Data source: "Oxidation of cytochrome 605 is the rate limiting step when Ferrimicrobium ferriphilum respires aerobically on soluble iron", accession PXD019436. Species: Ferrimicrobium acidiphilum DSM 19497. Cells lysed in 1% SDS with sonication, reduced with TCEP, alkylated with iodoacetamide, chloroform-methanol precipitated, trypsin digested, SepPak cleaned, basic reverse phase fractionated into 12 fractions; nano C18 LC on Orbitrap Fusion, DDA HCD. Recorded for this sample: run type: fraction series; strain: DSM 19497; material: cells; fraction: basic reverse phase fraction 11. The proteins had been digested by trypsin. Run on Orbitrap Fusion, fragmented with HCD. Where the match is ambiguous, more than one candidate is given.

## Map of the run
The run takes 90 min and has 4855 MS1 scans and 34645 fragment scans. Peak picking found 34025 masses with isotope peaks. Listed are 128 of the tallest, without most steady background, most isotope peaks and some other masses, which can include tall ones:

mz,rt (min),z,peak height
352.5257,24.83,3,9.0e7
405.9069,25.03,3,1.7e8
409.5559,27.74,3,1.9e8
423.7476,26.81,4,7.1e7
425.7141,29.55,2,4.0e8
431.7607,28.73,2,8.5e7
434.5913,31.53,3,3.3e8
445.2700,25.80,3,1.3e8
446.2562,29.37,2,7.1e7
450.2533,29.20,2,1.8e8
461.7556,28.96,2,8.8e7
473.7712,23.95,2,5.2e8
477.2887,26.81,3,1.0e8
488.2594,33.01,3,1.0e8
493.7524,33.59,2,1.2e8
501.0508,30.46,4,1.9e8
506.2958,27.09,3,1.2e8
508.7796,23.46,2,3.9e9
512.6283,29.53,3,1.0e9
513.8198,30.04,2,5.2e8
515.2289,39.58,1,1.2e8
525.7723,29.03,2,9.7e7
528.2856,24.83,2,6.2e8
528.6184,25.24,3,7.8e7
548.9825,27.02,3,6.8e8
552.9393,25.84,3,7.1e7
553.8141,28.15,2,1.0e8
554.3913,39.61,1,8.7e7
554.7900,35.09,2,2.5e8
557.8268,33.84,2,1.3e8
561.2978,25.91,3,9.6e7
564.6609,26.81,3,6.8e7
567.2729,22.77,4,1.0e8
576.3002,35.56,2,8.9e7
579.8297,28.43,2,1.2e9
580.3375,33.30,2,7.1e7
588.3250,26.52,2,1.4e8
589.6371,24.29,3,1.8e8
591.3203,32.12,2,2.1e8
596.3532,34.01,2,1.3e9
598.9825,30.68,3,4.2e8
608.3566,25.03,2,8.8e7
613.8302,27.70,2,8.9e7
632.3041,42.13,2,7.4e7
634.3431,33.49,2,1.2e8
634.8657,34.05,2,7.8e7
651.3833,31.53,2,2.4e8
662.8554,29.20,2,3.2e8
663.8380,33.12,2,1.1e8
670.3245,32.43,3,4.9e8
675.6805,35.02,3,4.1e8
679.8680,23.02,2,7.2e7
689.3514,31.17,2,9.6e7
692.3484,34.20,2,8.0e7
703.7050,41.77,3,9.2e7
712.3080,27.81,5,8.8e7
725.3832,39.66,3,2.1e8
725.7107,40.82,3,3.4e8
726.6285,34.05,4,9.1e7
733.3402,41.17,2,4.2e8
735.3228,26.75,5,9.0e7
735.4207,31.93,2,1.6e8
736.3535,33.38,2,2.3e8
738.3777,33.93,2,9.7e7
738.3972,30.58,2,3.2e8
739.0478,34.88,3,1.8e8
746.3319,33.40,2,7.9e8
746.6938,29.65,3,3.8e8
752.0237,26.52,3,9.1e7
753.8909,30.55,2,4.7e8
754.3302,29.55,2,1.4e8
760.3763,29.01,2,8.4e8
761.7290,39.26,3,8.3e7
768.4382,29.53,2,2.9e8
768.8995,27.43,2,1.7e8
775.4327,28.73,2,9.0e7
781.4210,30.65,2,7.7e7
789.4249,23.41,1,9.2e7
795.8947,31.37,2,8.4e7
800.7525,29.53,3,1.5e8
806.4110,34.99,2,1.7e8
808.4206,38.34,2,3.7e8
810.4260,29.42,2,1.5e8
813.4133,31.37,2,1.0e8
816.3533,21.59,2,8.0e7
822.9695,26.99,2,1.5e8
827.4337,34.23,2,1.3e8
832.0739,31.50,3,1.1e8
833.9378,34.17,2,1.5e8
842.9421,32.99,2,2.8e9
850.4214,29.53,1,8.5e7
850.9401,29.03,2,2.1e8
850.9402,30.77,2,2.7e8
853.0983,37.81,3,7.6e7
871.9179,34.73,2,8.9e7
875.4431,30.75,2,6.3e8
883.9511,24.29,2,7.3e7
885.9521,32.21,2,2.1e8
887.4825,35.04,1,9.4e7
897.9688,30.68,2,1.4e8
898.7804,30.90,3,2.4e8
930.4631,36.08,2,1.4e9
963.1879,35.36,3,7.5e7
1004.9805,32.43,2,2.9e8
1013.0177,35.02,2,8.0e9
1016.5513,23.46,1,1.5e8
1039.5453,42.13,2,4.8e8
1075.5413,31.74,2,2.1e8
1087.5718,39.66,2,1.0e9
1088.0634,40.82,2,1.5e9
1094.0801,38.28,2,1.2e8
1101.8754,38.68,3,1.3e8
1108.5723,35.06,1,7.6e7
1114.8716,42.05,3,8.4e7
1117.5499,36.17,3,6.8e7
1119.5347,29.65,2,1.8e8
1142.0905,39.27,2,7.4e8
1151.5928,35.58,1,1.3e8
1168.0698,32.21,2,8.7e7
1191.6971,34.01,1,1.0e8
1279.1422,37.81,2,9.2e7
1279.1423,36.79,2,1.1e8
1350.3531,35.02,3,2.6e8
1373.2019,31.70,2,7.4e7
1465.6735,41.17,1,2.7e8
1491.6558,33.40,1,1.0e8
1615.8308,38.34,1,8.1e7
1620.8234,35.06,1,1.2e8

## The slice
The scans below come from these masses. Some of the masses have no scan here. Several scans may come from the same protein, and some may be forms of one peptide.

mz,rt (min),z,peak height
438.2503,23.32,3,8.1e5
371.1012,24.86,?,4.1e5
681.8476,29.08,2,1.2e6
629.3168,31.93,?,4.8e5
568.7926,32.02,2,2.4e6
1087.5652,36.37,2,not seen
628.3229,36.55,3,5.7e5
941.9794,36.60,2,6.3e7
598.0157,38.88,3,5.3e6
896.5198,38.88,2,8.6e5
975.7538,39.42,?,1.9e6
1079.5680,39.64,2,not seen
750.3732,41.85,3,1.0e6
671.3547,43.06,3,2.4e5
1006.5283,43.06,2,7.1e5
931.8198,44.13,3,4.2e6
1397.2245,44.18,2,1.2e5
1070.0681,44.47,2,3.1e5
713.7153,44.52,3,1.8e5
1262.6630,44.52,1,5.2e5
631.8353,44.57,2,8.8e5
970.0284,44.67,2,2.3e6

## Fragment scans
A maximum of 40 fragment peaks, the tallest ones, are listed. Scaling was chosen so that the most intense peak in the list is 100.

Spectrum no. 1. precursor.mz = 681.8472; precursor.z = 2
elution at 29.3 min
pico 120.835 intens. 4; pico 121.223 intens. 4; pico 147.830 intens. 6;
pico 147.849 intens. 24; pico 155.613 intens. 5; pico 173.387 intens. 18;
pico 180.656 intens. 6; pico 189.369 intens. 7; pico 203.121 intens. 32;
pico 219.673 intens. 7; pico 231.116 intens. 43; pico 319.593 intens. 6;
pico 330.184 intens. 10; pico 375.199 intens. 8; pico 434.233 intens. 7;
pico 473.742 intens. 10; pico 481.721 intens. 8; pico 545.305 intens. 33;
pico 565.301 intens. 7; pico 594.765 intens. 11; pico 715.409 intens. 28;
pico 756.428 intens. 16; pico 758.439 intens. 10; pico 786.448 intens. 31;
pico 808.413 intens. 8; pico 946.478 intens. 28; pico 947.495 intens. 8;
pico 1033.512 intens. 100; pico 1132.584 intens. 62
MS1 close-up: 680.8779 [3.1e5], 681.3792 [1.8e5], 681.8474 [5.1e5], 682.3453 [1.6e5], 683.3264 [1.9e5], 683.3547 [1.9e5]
First choice: MVVSC[+57.0215]AGIGIAER (0.99)
Source protein: 3-oxoacyl-[acyl-carrier-protein] reductase FabG (fabG1, A0A0D8FXX1)
Marked peaks: 375.199: y3; 545.305: y5; 715.409: y7; 786.448: y8; 946.478: y9; 473.742: y9++; 1033.512: y10; 1132.584: y11; 231.116: b2; 330.184: b3; 203.121: a2

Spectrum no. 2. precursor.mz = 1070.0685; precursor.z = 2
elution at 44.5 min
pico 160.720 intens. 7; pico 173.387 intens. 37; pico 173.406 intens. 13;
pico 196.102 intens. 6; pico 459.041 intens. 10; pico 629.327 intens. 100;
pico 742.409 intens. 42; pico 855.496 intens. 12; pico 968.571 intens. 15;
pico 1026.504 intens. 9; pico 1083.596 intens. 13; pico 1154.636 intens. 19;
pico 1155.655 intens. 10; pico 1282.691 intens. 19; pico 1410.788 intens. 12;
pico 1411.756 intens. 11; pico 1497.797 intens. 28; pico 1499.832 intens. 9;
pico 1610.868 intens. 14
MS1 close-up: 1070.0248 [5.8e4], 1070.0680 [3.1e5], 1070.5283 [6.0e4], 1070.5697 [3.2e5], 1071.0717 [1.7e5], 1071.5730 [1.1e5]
First choice: SLAEQLSQQAN[+0.9840]LLLPLEDR (0.99)
Source protein: Chromosome partition protein Smc (smc1, A0A0D8FW87)
Marked peaks: 629.327: y5; 742.409: y6; 855.496: y7; 968.571: y8; 1083.596: y9; 1154.636: y10; 1282.691: y11; 1497.797: y13; 1610.868: y14

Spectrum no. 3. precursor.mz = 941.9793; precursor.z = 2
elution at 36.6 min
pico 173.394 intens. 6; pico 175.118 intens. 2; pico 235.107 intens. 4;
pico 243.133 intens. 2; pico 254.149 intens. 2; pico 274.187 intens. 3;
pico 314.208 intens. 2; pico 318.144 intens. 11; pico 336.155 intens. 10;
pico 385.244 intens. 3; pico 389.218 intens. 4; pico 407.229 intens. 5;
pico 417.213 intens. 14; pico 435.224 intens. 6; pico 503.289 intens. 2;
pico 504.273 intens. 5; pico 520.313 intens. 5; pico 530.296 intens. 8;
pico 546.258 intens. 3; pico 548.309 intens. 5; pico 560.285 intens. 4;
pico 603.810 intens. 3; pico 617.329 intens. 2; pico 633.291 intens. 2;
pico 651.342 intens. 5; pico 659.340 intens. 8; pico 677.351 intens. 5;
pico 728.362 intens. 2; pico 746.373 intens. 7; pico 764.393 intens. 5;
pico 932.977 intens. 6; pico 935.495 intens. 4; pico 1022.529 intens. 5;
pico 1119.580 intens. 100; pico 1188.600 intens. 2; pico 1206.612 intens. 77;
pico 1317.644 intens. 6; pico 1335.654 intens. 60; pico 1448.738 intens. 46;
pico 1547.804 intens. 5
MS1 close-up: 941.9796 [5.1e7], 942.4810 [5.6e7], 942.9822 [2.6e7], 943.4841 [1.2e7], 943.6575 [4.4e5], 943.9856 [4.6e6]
First choice: YATVLESPSGNLFTEVR (0.99)
Source protein: Lipoprotein LpqB (FEAC_19450, A0A0D8FST7)
Marked peaks: 175.118: y1; 274.187: y2; 504.273: y4; 651.342: y5; 935.495: y8; 1022.529: y9; 1119.580: y10; 1206.612: y11; 603.810: y11++; 1335.654: y12; 1448.738: y13; 1547.804: y14; 235.107: b2; 336.155: b3; 435.224: b4; 548.309: b5; 677.351: b6; 1188.600: y11-H2O; 1317.644: y12-H2O; 318.144: b3-H2O; 417.213: b4-H2O; 530.296: b5-H2O; 659.340: b6-H2O; 746.373: b7-H2O; 407.229: a4; 520.313: a5; 932.977: precursor-H2O++; 243.133: internal-LE; 314.208: internal-TVL; 385.244: internal-ATVL

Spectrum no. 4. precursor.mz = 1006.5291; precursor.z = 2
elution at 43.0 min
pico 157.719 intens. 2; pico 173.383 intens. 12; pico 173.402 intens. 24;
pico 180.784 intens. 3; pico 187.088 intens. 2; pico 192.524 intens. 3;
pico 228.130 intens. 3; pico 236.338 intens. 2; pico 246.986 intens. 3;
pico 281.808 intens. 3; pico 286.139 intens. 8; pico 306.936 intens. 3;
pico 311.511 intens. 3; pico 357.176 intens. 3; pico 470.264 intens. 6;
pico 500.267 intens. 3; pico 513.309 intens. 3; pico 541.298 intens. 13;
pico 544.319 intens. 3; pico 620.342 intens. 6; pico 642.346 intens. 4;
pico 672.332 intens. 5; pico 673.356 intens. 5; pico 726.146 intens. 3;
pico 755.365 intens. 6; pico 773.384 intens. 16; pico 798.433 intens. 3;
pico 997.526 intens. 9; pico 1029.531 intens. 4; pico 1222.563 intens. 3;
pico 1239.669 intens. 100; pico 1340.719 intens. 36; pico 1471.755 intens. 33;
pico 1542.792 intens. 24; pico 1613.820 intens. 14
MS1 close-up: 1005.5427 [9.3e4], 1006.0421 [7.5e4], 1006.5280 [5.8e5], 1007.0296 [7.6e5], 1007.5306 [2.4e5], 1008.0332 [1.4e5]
First choice: GEVLAAMTPLNELEANIAR (0.99)
Source protein: Chromosome partition protein Smc (smc1, A0A0D8FW87)
Marked peaks: 544.319: y5; 673.356: y6; 1029.531: y9; 1239.669: y11; 620.342: y11++; 1340.719: y12; 1471.755: y13; 1542.792: y14; 1613.820: y15; 286.139: b3; 470.264: b5; 541.298: b6; 672.332: b7; 773.384: b8; 755.365: b8-H2O; 997.526: precursor-H2O++; 357.176: internal-LNE

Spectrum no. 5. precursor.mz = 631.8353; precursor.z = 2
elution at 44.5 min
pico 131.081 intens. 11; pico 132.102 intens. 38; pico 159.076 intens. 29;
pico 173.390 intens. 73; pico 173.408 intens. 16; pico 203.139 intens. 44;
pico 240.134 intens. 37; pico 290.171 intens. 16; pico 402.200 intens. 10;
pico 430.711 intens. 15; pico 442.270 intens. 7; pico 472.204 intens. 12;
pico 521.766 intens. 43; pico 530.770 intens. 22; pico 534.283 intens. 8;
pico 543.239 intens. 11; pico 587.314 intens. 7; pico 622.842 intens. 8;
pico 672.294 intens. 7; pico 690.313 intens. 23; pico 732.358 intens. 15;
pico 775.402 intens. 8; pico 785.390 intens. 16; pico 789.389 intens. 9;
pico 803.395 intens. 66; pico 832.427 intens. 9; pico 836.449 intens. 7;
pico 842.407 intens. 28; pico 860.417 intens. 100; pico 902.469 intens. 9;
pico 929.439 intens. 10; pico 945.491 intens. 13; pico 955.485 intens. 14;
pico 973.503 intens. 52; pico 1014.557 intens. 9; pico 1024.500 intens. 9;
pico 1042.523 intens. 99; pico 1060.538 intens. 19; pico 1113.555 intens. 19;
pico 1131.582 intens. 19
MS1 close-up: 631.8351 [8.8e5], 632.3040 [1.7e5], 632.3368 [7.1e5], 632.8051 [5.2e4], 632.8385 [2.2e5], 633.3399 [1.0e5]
First choice: APSGTEFLGLSAL (0.95)
Source protein: Lipoprotein LpqB (FEAC_19450, A0A0D8FST7)
Marked peaks: 132.102: y1; 203.139: y2; 290.171: y3; 543.239: b6; 690.313: b7; 803.395: b8; 860.417: b9; 973.503: b10; 1060.538: b11; 1131.582: b12; 442.270: y5-H2O; 672.294: b7-H2O; 785.390: b8-H2O; 842.407: b9-H2O; 955.485: b10-H2O; 1042.523: b11-H2O; 1113.555: b12-H2O; 775.402: a8; 832.427: a9; 622.842: precursor-H2O++; 131.081: internal-GT-CO; 159.076: internal-GT; 472.204: internal-PSGTE

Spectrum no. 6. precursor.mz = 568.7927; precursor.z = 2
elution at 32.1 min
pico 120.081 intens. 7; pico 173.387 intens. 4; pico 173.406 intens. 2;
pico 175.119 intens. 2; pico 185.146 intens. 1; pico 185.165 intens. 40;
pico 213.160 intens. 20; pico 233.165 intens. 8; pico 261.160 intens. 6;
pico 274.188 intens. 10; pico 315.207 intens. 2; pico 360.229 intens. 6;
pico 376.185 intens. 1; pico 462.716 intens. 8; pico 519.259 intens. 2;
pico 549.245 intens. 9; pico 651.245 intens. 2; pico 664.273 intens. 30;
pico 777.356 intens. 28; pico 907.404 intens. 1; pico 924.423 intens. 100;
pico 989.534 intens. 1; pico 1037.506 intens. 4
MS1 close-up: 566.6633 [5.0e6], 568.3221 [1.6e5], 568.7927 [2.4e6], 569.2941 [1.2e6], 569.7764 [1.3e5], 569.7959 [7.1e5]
First choice: VIFLDC[+57.0215]DVR (0.99)
Source protein: Shikimate kinase (aroK2, A0A0D8FVB8)
Marked peaks: 175.119: y1; 274.188: y2; 549.245: y4; 664.273: y5; 777.356: y6; 924.423: y7; 462.716: y7++; 1037.506: y8; 519.259: y8++; 213.160: b2; 360.229: b3; 907.404: y7-NH3; 185.165: a2; 233.165: internal-IF-CO; 261.160: internal-IF; 376.185: internal-FLD; 120.081: Imm-F

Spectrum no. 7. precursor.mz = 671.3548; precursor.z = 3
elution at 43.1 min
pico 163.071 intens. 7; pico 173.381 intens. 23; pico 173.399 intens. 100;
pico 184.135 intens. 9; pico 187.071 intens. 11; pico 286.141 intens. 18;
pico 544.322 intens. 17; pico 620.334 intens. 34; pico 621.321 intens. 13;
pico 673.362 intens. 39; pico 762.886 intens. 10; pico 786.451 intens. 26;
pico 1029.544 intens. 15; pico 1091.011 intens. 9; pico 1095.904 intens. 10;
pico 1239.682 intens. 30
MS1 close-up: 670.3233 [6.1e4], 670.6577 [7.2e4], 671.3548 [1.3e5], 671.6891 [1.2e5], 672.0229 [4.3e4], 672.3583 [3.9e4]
Same neutral mass as scan 4, in a different charge state and at about the same time. Shared peaks include that scan's b3, y5, y6, y9, y11 and y11++.
First choice: GEVLAAMTPLNELEANIAR (0.90)
Source protein: Chromosome partition protein Smc (smc1, A0A0D8FW87)
Marked peaks: 544.322: y5; 673.362: y6; 786.451: y7; 1029.544: y9; 1239.682: y11; 620.334: y11++; 187.071: b2; 286.141: b3; 762.886: y14-H2O++

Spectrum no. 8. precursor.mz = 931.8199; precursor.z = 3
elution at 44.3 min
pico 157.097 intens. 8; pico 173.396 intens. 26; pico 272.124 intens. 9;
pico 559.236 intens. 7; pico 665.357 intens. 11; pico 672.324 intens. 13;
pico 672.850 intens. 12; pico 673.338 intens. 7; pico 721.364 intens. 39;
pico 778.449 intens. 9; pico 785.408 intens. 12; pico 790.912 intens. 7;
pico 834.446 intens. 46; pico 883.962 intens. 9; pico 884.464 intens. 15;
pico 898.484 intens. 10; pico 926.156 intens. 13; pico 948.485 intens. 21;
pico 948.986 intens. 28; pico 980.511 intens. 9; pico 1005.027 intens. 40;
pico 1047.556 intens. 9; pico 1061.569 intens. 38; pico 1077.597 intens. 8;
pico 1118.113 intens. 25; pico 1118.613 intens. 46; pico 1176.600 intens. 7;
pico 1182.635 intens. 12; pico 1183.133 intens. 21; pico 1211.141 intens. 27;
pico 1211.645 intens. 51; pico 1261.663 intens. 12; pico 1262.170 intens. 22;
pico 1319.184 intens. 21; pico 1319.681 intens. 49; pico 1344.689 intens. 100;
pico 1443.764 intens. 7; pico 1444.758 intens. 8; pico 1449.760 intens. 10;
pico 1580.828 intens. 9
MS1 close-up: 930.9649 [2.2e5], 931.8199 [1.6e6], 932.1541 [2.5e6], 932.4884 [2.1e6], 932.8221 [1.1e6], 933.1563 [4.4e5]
First choice: GVDTGELLLESVHVPAENVIGEVGGFR (0.99)
Source protein: Acyl-CoA dehydrogenase (mmgC3, A0A0D8FUZ2)
Marked peaks: 721.364: y7; 834.446: y8; 1047.556: y10; 1176.600: y11; 1344.689: y13; 672.850: y13++; 1443.764: y14; 1580.828: y15; 790.912: y15++; 883.962: y17++; 948.485: y18++; 1005.027: y19++; 1061.569: y20++; 1118.113: y21++; 1182.635: y22++; 1211.141: y23++; 1261.663: y24++; 1319.184: y25++; 157.097: b2; 272.124: b3; 559.236: b6; 672.324: b7; 785.408: b8; 898.484: b9; 1449.760: b14; 980.511: b19++; 926.156: precursor-NH3+++; 884.464: y17++ M+1; 948.986: y18++ M+1; 1118.613: y21++ M+1; 1183.133: y22++ M+1; 1211.645: y23++ M+1; 1262.170: y24++ M+1; 1319.681: y25++ M+1; 1444.758: y14 M+1

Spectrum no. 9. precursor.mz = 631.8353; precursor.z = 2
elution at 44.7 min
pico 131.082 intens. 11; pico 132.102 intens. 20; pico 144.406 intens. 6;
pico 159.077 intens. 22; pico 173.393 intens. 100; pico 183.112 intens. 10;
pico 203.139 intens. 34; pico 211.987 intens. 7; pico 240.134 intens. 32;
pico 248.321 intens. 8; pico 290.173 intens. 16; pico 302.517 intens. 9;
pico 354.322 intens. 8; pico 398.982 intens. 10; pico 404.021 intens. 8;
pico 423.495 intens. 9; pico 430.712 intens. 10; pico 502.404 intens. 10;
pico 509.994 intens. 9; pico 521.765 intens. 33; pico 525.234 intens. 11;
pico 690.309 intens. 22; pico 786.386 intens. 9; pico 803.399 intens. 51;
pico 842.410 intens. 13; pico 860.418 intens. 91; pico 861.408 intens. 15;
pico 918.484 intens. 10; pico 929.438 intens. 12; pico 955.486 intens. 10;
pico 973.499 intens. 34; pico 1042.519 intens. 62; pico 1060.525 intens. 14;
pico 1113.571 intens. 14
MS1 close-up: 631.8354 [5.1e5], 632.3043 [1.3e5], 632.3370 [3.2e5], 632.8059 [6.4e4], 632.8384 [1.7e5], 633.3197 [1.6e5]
Same precursor as scan 5 and at about the same time. Shared peaks include scan 5's b7, b8, b9, b10, b11, y1, y2 and y3.
First choice: APSGTEFLGLSAL (0.98)
Source protein: Lipoprotein LpqB (FEAC_19450, A0A0D8FST7)
Marked peaks: 132.102: y1; 203.139: y2; 290.173: y3; 690.309: b7; 803.399: b8; 860.418: b9; 973.499: b10; 1060.525: b11; 525.234: b6-H2O; 842.410: b9-H2O; 955.486: b10-H2O; 1042.519: b11-H2O; 1113.571: b12-H2O; 131.082: internal-GT-CO; 159.077: internal-GT

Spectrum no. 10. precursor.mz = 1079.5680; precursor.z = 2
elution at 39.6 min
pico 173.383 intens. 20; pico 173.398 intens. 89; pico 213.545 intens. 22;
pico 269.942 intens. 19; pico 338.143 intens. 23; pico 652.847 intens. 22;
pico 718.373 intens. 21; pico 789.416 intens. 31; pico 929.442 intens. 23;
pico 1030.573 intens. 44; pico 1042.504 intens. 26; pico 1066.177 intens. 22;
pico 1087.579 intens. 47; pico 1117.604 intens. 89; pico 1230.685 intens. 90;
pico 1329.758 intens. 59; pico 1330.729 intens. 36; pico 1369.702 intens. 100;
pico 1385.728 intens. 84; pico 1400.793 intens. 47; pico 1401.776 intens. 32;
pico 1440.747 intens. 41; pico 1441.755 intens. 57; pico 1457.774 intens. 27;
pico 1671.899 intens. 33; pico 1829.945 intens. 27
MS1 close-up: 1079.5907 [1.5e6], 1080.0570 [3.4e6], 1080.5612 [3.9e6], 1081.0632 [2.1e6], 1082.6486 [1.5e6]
First choice: MNIQGDVAVISGGASGLGLATAR (0.90)
Source protein: 3-oxoacyl-[acyl-carrier-protein] reductase FabG (fabG1, A0A0D8FXX1)
Marked peaks: 1030.573: y12; 1117.604: y13; 1230.685: y14; 1329.758: y15; 1400.793: y16; 1671.899: y19

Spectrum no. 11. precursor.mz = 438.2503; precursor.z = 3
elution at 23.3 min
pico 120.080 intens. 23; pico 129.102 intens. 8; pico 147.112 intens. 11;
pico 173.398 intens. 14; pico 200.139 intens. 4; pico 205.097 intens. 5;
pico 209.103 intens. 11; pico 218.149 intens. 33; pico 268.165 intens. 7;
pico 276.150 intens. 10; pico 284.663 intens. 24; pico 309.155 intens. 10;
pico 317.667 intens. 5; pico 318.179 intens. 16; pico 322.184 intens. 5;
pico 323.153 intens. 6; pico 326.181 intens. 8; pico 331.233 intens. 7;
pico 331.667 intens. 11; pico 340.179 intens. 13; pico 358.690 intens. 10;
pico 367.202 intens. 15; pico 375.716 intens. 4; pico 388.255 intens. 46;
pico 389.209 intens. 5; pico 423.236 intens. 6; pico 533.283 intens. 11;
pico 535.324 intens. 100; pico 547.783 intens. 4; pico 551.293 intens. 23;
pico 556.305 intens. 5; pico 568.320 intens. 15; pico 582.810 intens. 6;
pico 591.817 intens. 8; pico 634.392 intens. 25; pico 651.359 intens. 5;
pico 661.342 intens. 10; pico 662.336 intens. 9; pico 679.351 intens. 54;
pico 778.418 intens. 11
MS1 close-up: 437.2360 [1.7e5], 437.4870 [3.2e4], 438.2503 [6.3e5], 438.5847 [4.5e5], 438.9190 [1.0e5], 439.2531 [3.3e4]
First choice: LAHTQQVFGIAK (0.99)
Source protein: Septum formation-related domain-containing protein (FEAC_27440, A0A0D8FRB0)
Marked peaks: 147.112: y1; 218.149: y2; 331.233: y3; 388.255: y4; 535.324: y5; 268.165: y5++; 634.392: y6; 322.184: b3; 423.236: b4; 551.293: b5; 276.150: b5++; 679.351: b6; 340.179: b6++; 778.418: b7; 129.102: y1-H2O; 200.139: y2-H2O; 591.817: y11-NH3++; 533.283: b5-H2O; 661.342: b6-H2O; 331.667: b6-NH3++; 651.359: a6; 205.097: internal-FG; 209.103: internal-AH; 318.179: internal-FGI; 120.080: Imm-F

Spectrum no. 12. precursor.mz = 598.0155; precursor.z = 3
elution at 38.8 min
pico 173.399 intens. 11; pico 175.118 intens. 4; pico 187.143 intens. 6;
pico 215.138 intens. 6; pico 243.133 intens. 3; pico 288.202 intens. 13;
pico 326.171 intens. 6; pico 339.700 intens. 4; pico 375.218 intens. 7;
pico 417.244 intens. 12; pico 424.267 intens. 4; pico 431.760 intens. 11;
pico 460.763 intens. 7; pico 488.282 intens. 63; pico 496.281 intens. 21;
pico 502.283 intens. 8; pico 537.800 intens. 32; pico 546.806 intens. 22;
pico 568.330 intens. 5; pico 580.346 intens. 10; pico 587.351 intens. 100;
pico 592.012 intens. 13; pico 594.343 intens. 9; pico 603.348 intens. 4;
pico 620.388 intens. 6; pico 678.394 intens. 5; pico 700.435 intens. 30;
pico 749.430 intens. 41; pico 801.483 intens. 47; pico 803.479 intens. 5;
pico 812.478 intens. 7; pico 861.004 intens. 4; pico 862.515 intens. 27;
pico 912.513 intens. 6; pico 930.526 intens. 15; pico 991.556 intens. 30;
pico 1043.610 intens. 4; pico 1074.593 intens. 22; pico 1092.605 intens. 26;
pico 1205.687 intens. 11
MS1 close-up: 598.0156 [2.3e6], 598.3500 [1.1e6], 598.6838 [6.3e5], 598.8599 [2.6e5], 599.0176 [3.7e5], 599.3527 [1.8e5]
First choice: APVRPVELETLVAELR (0.99)
Source protein: Chromosome partition protein Smc (smc1, A0A0D8FW87)
Marked peaks: 175.118: y1; 288.202: y2; 417.244: y3; 488.282: y4; 587.351: y5; 700.435: y6; 801.483: y7; 930.526: y8; 1043.610: y9; 812.478: y14++; 861.004: y15++; 424.267: b4; 620.388: b6; 749.430: b7; 375.218: b7++; 862.515: b8; 431.760: b8++; 991.556: b9; 496.281: b9++; 1092.605: b10; 546.806: b10++; 1205.687: b11; 603.348: b11++; 912.513: y8-H2O; 1074.593: b10-H2O; 537.800: b10-H2O++; 594.343: b11-H2O++; 592.012: precursor-H2O+++; 187.143: internal-TL-CO; 215.138: internal-TL; 243.133: internal-EL; 326.171: internal-PVE; 678.394: internal-PVRPVE

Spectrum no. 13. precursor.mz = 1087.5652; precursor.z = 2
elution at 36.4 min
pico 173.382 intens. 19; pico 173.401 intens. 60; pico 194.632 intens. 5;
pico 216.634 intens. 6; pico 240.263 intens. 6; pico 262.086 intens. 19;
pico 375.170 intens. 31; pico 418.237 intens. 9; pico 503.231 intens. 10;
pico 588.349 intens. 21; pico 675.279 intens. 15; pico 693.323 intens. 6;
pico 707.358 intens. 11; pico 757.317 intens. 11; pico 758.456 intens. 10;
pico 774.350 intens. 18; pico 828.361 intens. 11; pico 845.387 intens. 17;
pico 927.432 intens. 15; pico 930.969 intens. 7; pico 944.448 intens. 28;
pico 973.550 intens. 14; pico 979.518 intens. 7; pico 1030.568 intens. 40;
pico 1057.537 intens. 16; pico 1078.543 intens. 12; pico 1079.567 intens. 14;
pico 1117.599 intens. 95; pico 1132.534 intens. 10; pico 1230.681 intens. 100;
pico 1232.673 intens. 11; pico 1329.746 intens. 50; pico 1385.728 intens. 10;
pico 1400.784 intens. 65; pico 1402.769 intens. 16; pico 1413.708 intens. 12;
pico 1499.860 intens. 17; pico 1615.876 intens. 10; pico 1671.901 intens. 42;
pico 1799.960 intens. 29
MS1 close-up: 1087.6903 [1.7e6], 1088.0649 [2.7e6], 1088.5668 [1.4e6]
Relative to scan 10, this peptide measures about 15.99 Da heavier. Recurring here: scan 10's y12, y13, y14, y15, y16 and y19.
First choice: M[+15.9949]NIQGDVAVISGGASGLGLATAR (0.99)
Source protein: 3-oxoacyl-[acyl-carrier-protein] reductase FabG (fabG1, A0A0D8FXX1)
Marked peaks: 418.237: y4; 588.349: y6; 758.456: y8; 973.550: y11; 1030.568: y12; 1117.599: y13; 1230.681: y14; 1329.746: y15; 1400.784: y16; 1499.860: y17; 1671.901: y19; 1799.960: y20; 262.086: b2; 375.170: b3; 503.231: b4; 675.279: b6; 774.350: b7; 845.387: b8; 944.448: b9; 1057.537: b10; 757.317: b7-NH3; 828.361: b8-NH3; 927.432: b9-NH3; 1078.543: precursor-H2O++

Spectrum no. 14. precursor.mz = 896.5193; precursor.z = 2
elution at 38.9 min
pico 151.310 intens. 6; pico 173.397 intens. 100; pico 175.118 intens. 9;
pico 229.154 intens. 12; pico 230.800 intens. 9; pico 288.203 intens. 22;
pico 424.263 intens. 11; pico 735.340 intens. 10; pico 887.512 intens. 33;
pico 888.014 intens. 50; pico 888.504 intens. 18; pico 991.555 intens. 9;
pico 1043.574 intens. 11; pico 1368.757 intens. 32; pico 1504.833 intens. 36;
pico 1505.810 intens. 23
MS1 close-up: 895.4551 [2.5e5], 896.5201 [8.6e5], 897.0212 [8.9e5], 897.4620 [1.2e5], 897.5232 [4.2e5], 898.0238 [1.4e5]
Same neutral mass as scan 12, at another charge and at about the same time. Shared peaks include scan 12's b4, b9, y1 and y2.
First choice: APVRPVELETLVAELR (0.90)
Source protein: Chromosome partition protein Smc (smc1, A0A0D8FW87)
Marked peaks: 175.118: y1; 288.203: y2; 1368.757: y12; 424.263: b4; 991.555: b9; 1504.833: b14; 887.512: precursor-H2O++; 888.014: precursor-H2O++ M+1

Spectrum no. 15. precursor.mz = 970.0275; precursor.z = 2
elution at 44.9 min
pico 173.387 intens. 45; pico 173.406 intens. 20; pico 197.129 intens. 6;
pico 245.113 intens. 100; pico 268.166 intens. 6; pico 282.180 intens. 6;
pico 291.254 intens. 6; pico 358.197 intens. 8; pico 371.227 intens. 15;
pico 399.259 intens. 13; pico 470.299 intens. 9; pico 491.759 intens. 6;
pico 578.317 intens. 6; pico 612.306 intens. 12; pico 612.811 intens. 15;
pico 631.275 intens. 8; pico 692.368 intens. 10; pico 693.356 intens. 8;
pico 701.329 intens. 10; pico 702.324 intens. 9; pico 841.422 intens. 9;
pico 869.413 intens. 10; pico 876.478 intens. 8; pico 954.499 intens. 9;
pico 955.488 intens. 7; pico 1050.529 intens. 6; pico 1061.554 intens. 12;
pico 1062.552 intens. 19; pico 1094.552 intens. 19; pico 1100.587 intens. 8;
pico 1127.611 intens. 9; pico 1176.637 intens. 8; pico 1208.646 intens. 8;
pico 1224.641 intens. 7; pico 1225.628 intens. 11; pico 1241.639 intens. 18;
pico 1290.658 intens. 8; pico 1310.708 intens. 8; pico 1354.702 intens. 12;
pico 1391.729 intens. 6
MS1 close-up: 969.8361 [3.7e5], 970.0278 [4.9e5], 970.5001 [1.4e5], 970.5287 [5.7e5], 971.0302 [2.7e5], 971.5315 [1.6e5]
First choice: VVTVAPGIM[+15.9949]DTPLLGTLPE (0.60) / VVTVAP[+15.9949]GIMDTPLLGTLPE (0.30)
Source protein: 3-oxoacyl-[acyl-carrier-protein] reductase FabG (fabG1, A0A0D8FXX1)
Marked peaks, taking the likeliest candidate: 245.113: y2; 358.197: y3; 399.259: b4; 470.299: b5; 1310.708: b13; 1354.702: y13-H2O; 282.180: b3-H2O; 268.166: internal-VAP; 371.227: internal-VTVA; 631.275: internal-PGIM[+15.9949]DT

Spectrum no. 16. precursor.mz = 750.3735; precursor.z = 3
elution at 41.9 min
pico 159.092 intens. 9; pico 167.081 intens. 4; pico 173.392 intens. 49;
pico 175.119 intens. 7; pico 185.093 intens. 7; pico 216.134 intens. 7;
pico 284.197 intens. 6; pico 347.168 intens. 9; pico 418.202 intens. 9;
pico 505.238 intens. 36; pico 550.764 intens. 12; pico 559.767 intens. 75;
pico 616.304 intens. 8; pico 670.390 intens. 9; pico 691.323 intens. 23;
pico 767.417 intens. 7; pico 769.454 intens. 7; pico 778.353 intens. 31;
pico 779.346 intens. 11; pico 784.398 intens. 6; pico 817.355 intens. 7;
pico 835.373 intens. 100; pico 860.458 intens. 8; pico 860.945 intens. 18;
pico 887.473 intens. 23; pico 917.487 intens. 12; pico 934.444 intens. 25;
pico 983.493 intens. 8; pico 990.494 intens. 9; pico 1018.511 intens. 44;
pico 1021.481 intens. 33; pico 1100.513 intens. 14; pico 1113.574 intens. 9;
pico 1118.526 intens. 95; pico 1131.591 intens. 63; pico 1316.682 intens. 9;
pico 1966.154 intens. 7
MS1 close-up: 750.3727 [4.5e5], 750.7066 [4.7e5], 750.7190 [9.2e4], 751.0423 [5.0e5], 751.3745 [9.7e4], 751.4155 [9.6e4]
First choice: SKLFFTYMLPSVGSWSAGDR (0.99)
Source protein: Septum formation-related domain-containing protein (FEAC_27440, A0A0D8FRB0)
Marked peaks: 175.119: y1; 347.168: y3; 418.202: y4; 505.238: y5; 691.323: y6; 778.353: y7; 835.373: y8; 934.444: y9; 1021.481: y10; 1118.526: y11; 559.767: y11++; 616.304: y12++; 216.134: b2; 887.473: b7; 1018.511: b8; 1131.591: b9; 817.355: y8-H2O; 1100.513: y11-H2O; 550.764: y11-H2O++; 1113.574: b9-H2O; 167.081: internal-PS-H2O; 185.093: internal-PS; 159.092: Imm-W

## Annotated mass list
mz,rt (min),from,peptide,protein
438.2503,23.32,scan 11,LAHTQQVFGIAK,Septum formation-related domain-containing protein (A0A0D8FRB0)
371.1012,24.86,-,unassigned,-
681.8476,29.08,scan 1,MVVSC[+57.0215]AGIGIAER,fabG1
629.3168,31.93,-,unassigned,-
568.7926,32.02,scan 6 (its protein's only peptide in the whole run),VIFLDC[+57.0215]DVR,aroK2 (rests on one peptide)
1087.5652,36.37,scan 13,M[+15.9949]NIQGDVAVISGGASGLGLATAR,fabG1
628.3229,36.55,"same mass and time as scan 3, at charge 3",YATVLESPSGNLFTEVR,Lipoprotein LpqB (A0A0D8FST7)
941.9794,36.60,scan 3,YATVLESPSGNLFTEVR,Lipoprotein LpqB (A0A0D8FST7)
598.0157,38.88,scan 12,APVRPVELETLVAELR,smc1
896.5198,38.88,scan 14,APVRPVELETLVAELR,smc1
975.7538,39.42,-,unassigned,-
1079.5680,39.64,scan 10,MNIQGDVAVISGGASGLGLATAR,fabG1
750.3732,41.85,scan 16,SKLFFTYMLPSVGSWSAGDR,Septum formation-related domain-containing protein (A0A0D8FRB0)
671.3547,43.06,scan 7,GEVLAAMTPLNELEANIAR,smc1
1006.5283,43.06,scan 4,GEVLAAMTPLNELEANIAR,smc1
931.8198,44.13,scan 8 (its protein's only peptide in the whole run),GVDTGELLLESVHVPAENVIGEVGGFR,mmgC3 (rests on one peptide)
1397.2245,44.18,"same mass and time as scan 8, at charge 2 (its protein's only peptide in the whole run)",GVDTGELLLESVHVPAENVIGEVGGFR,mmgC3 (rests on one peptide)
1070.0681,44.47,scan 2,SLAEQLSQQAN[+0.9840]LLLPLEDR,smc1
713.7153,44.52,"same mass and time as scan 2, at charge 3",SLAEQLSQQAN[+0.9840]LLLPLEDR,smc1
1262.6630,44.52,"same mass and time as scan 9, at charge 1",APSGTEFLGLSAL,Lipoprotein LpqB (A0A0D8FST7)
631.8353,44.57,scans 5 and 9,APSGTEFLGLSAL,Lipoprotein LpqB (A0A0D8FST7)
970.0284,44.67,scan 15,VVTVAPGIM[+15.9949]DTPLLGTLPE (site uncertain),fabG1

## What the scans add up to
- Scans 1, 10, 13 and 15: 3 peptides of 3-oxoacyl-[acyl-carrier-protein] reductase FabG (fabG1, A0A0D8FXX1). These scans cover residues 1-23, 81-93 and 185-203 of its 254 residues.
- Scans 2, 4, 7, 12 and 14: 3 peptides of Chromosome partition protein Smc (smc1, A0A0D8FW87). These scans cover residues 291-309, 363-378 and 800-818 of its 1128 residues.
- Scans 3, 5 and 9: 2 peptides of Lipoprotein LpqB (FEAC_19450, A0A0D8FST7). These scans cover residues 43-59 and 232-244 of its 380 residues.
- Scans 11 and 16: 2 peptides of Septum formation-related domain-containing protein (FEAC_27440, A0A0D8FRB0). These scans cover residues 73-84 and 121-140 of its 162 residues.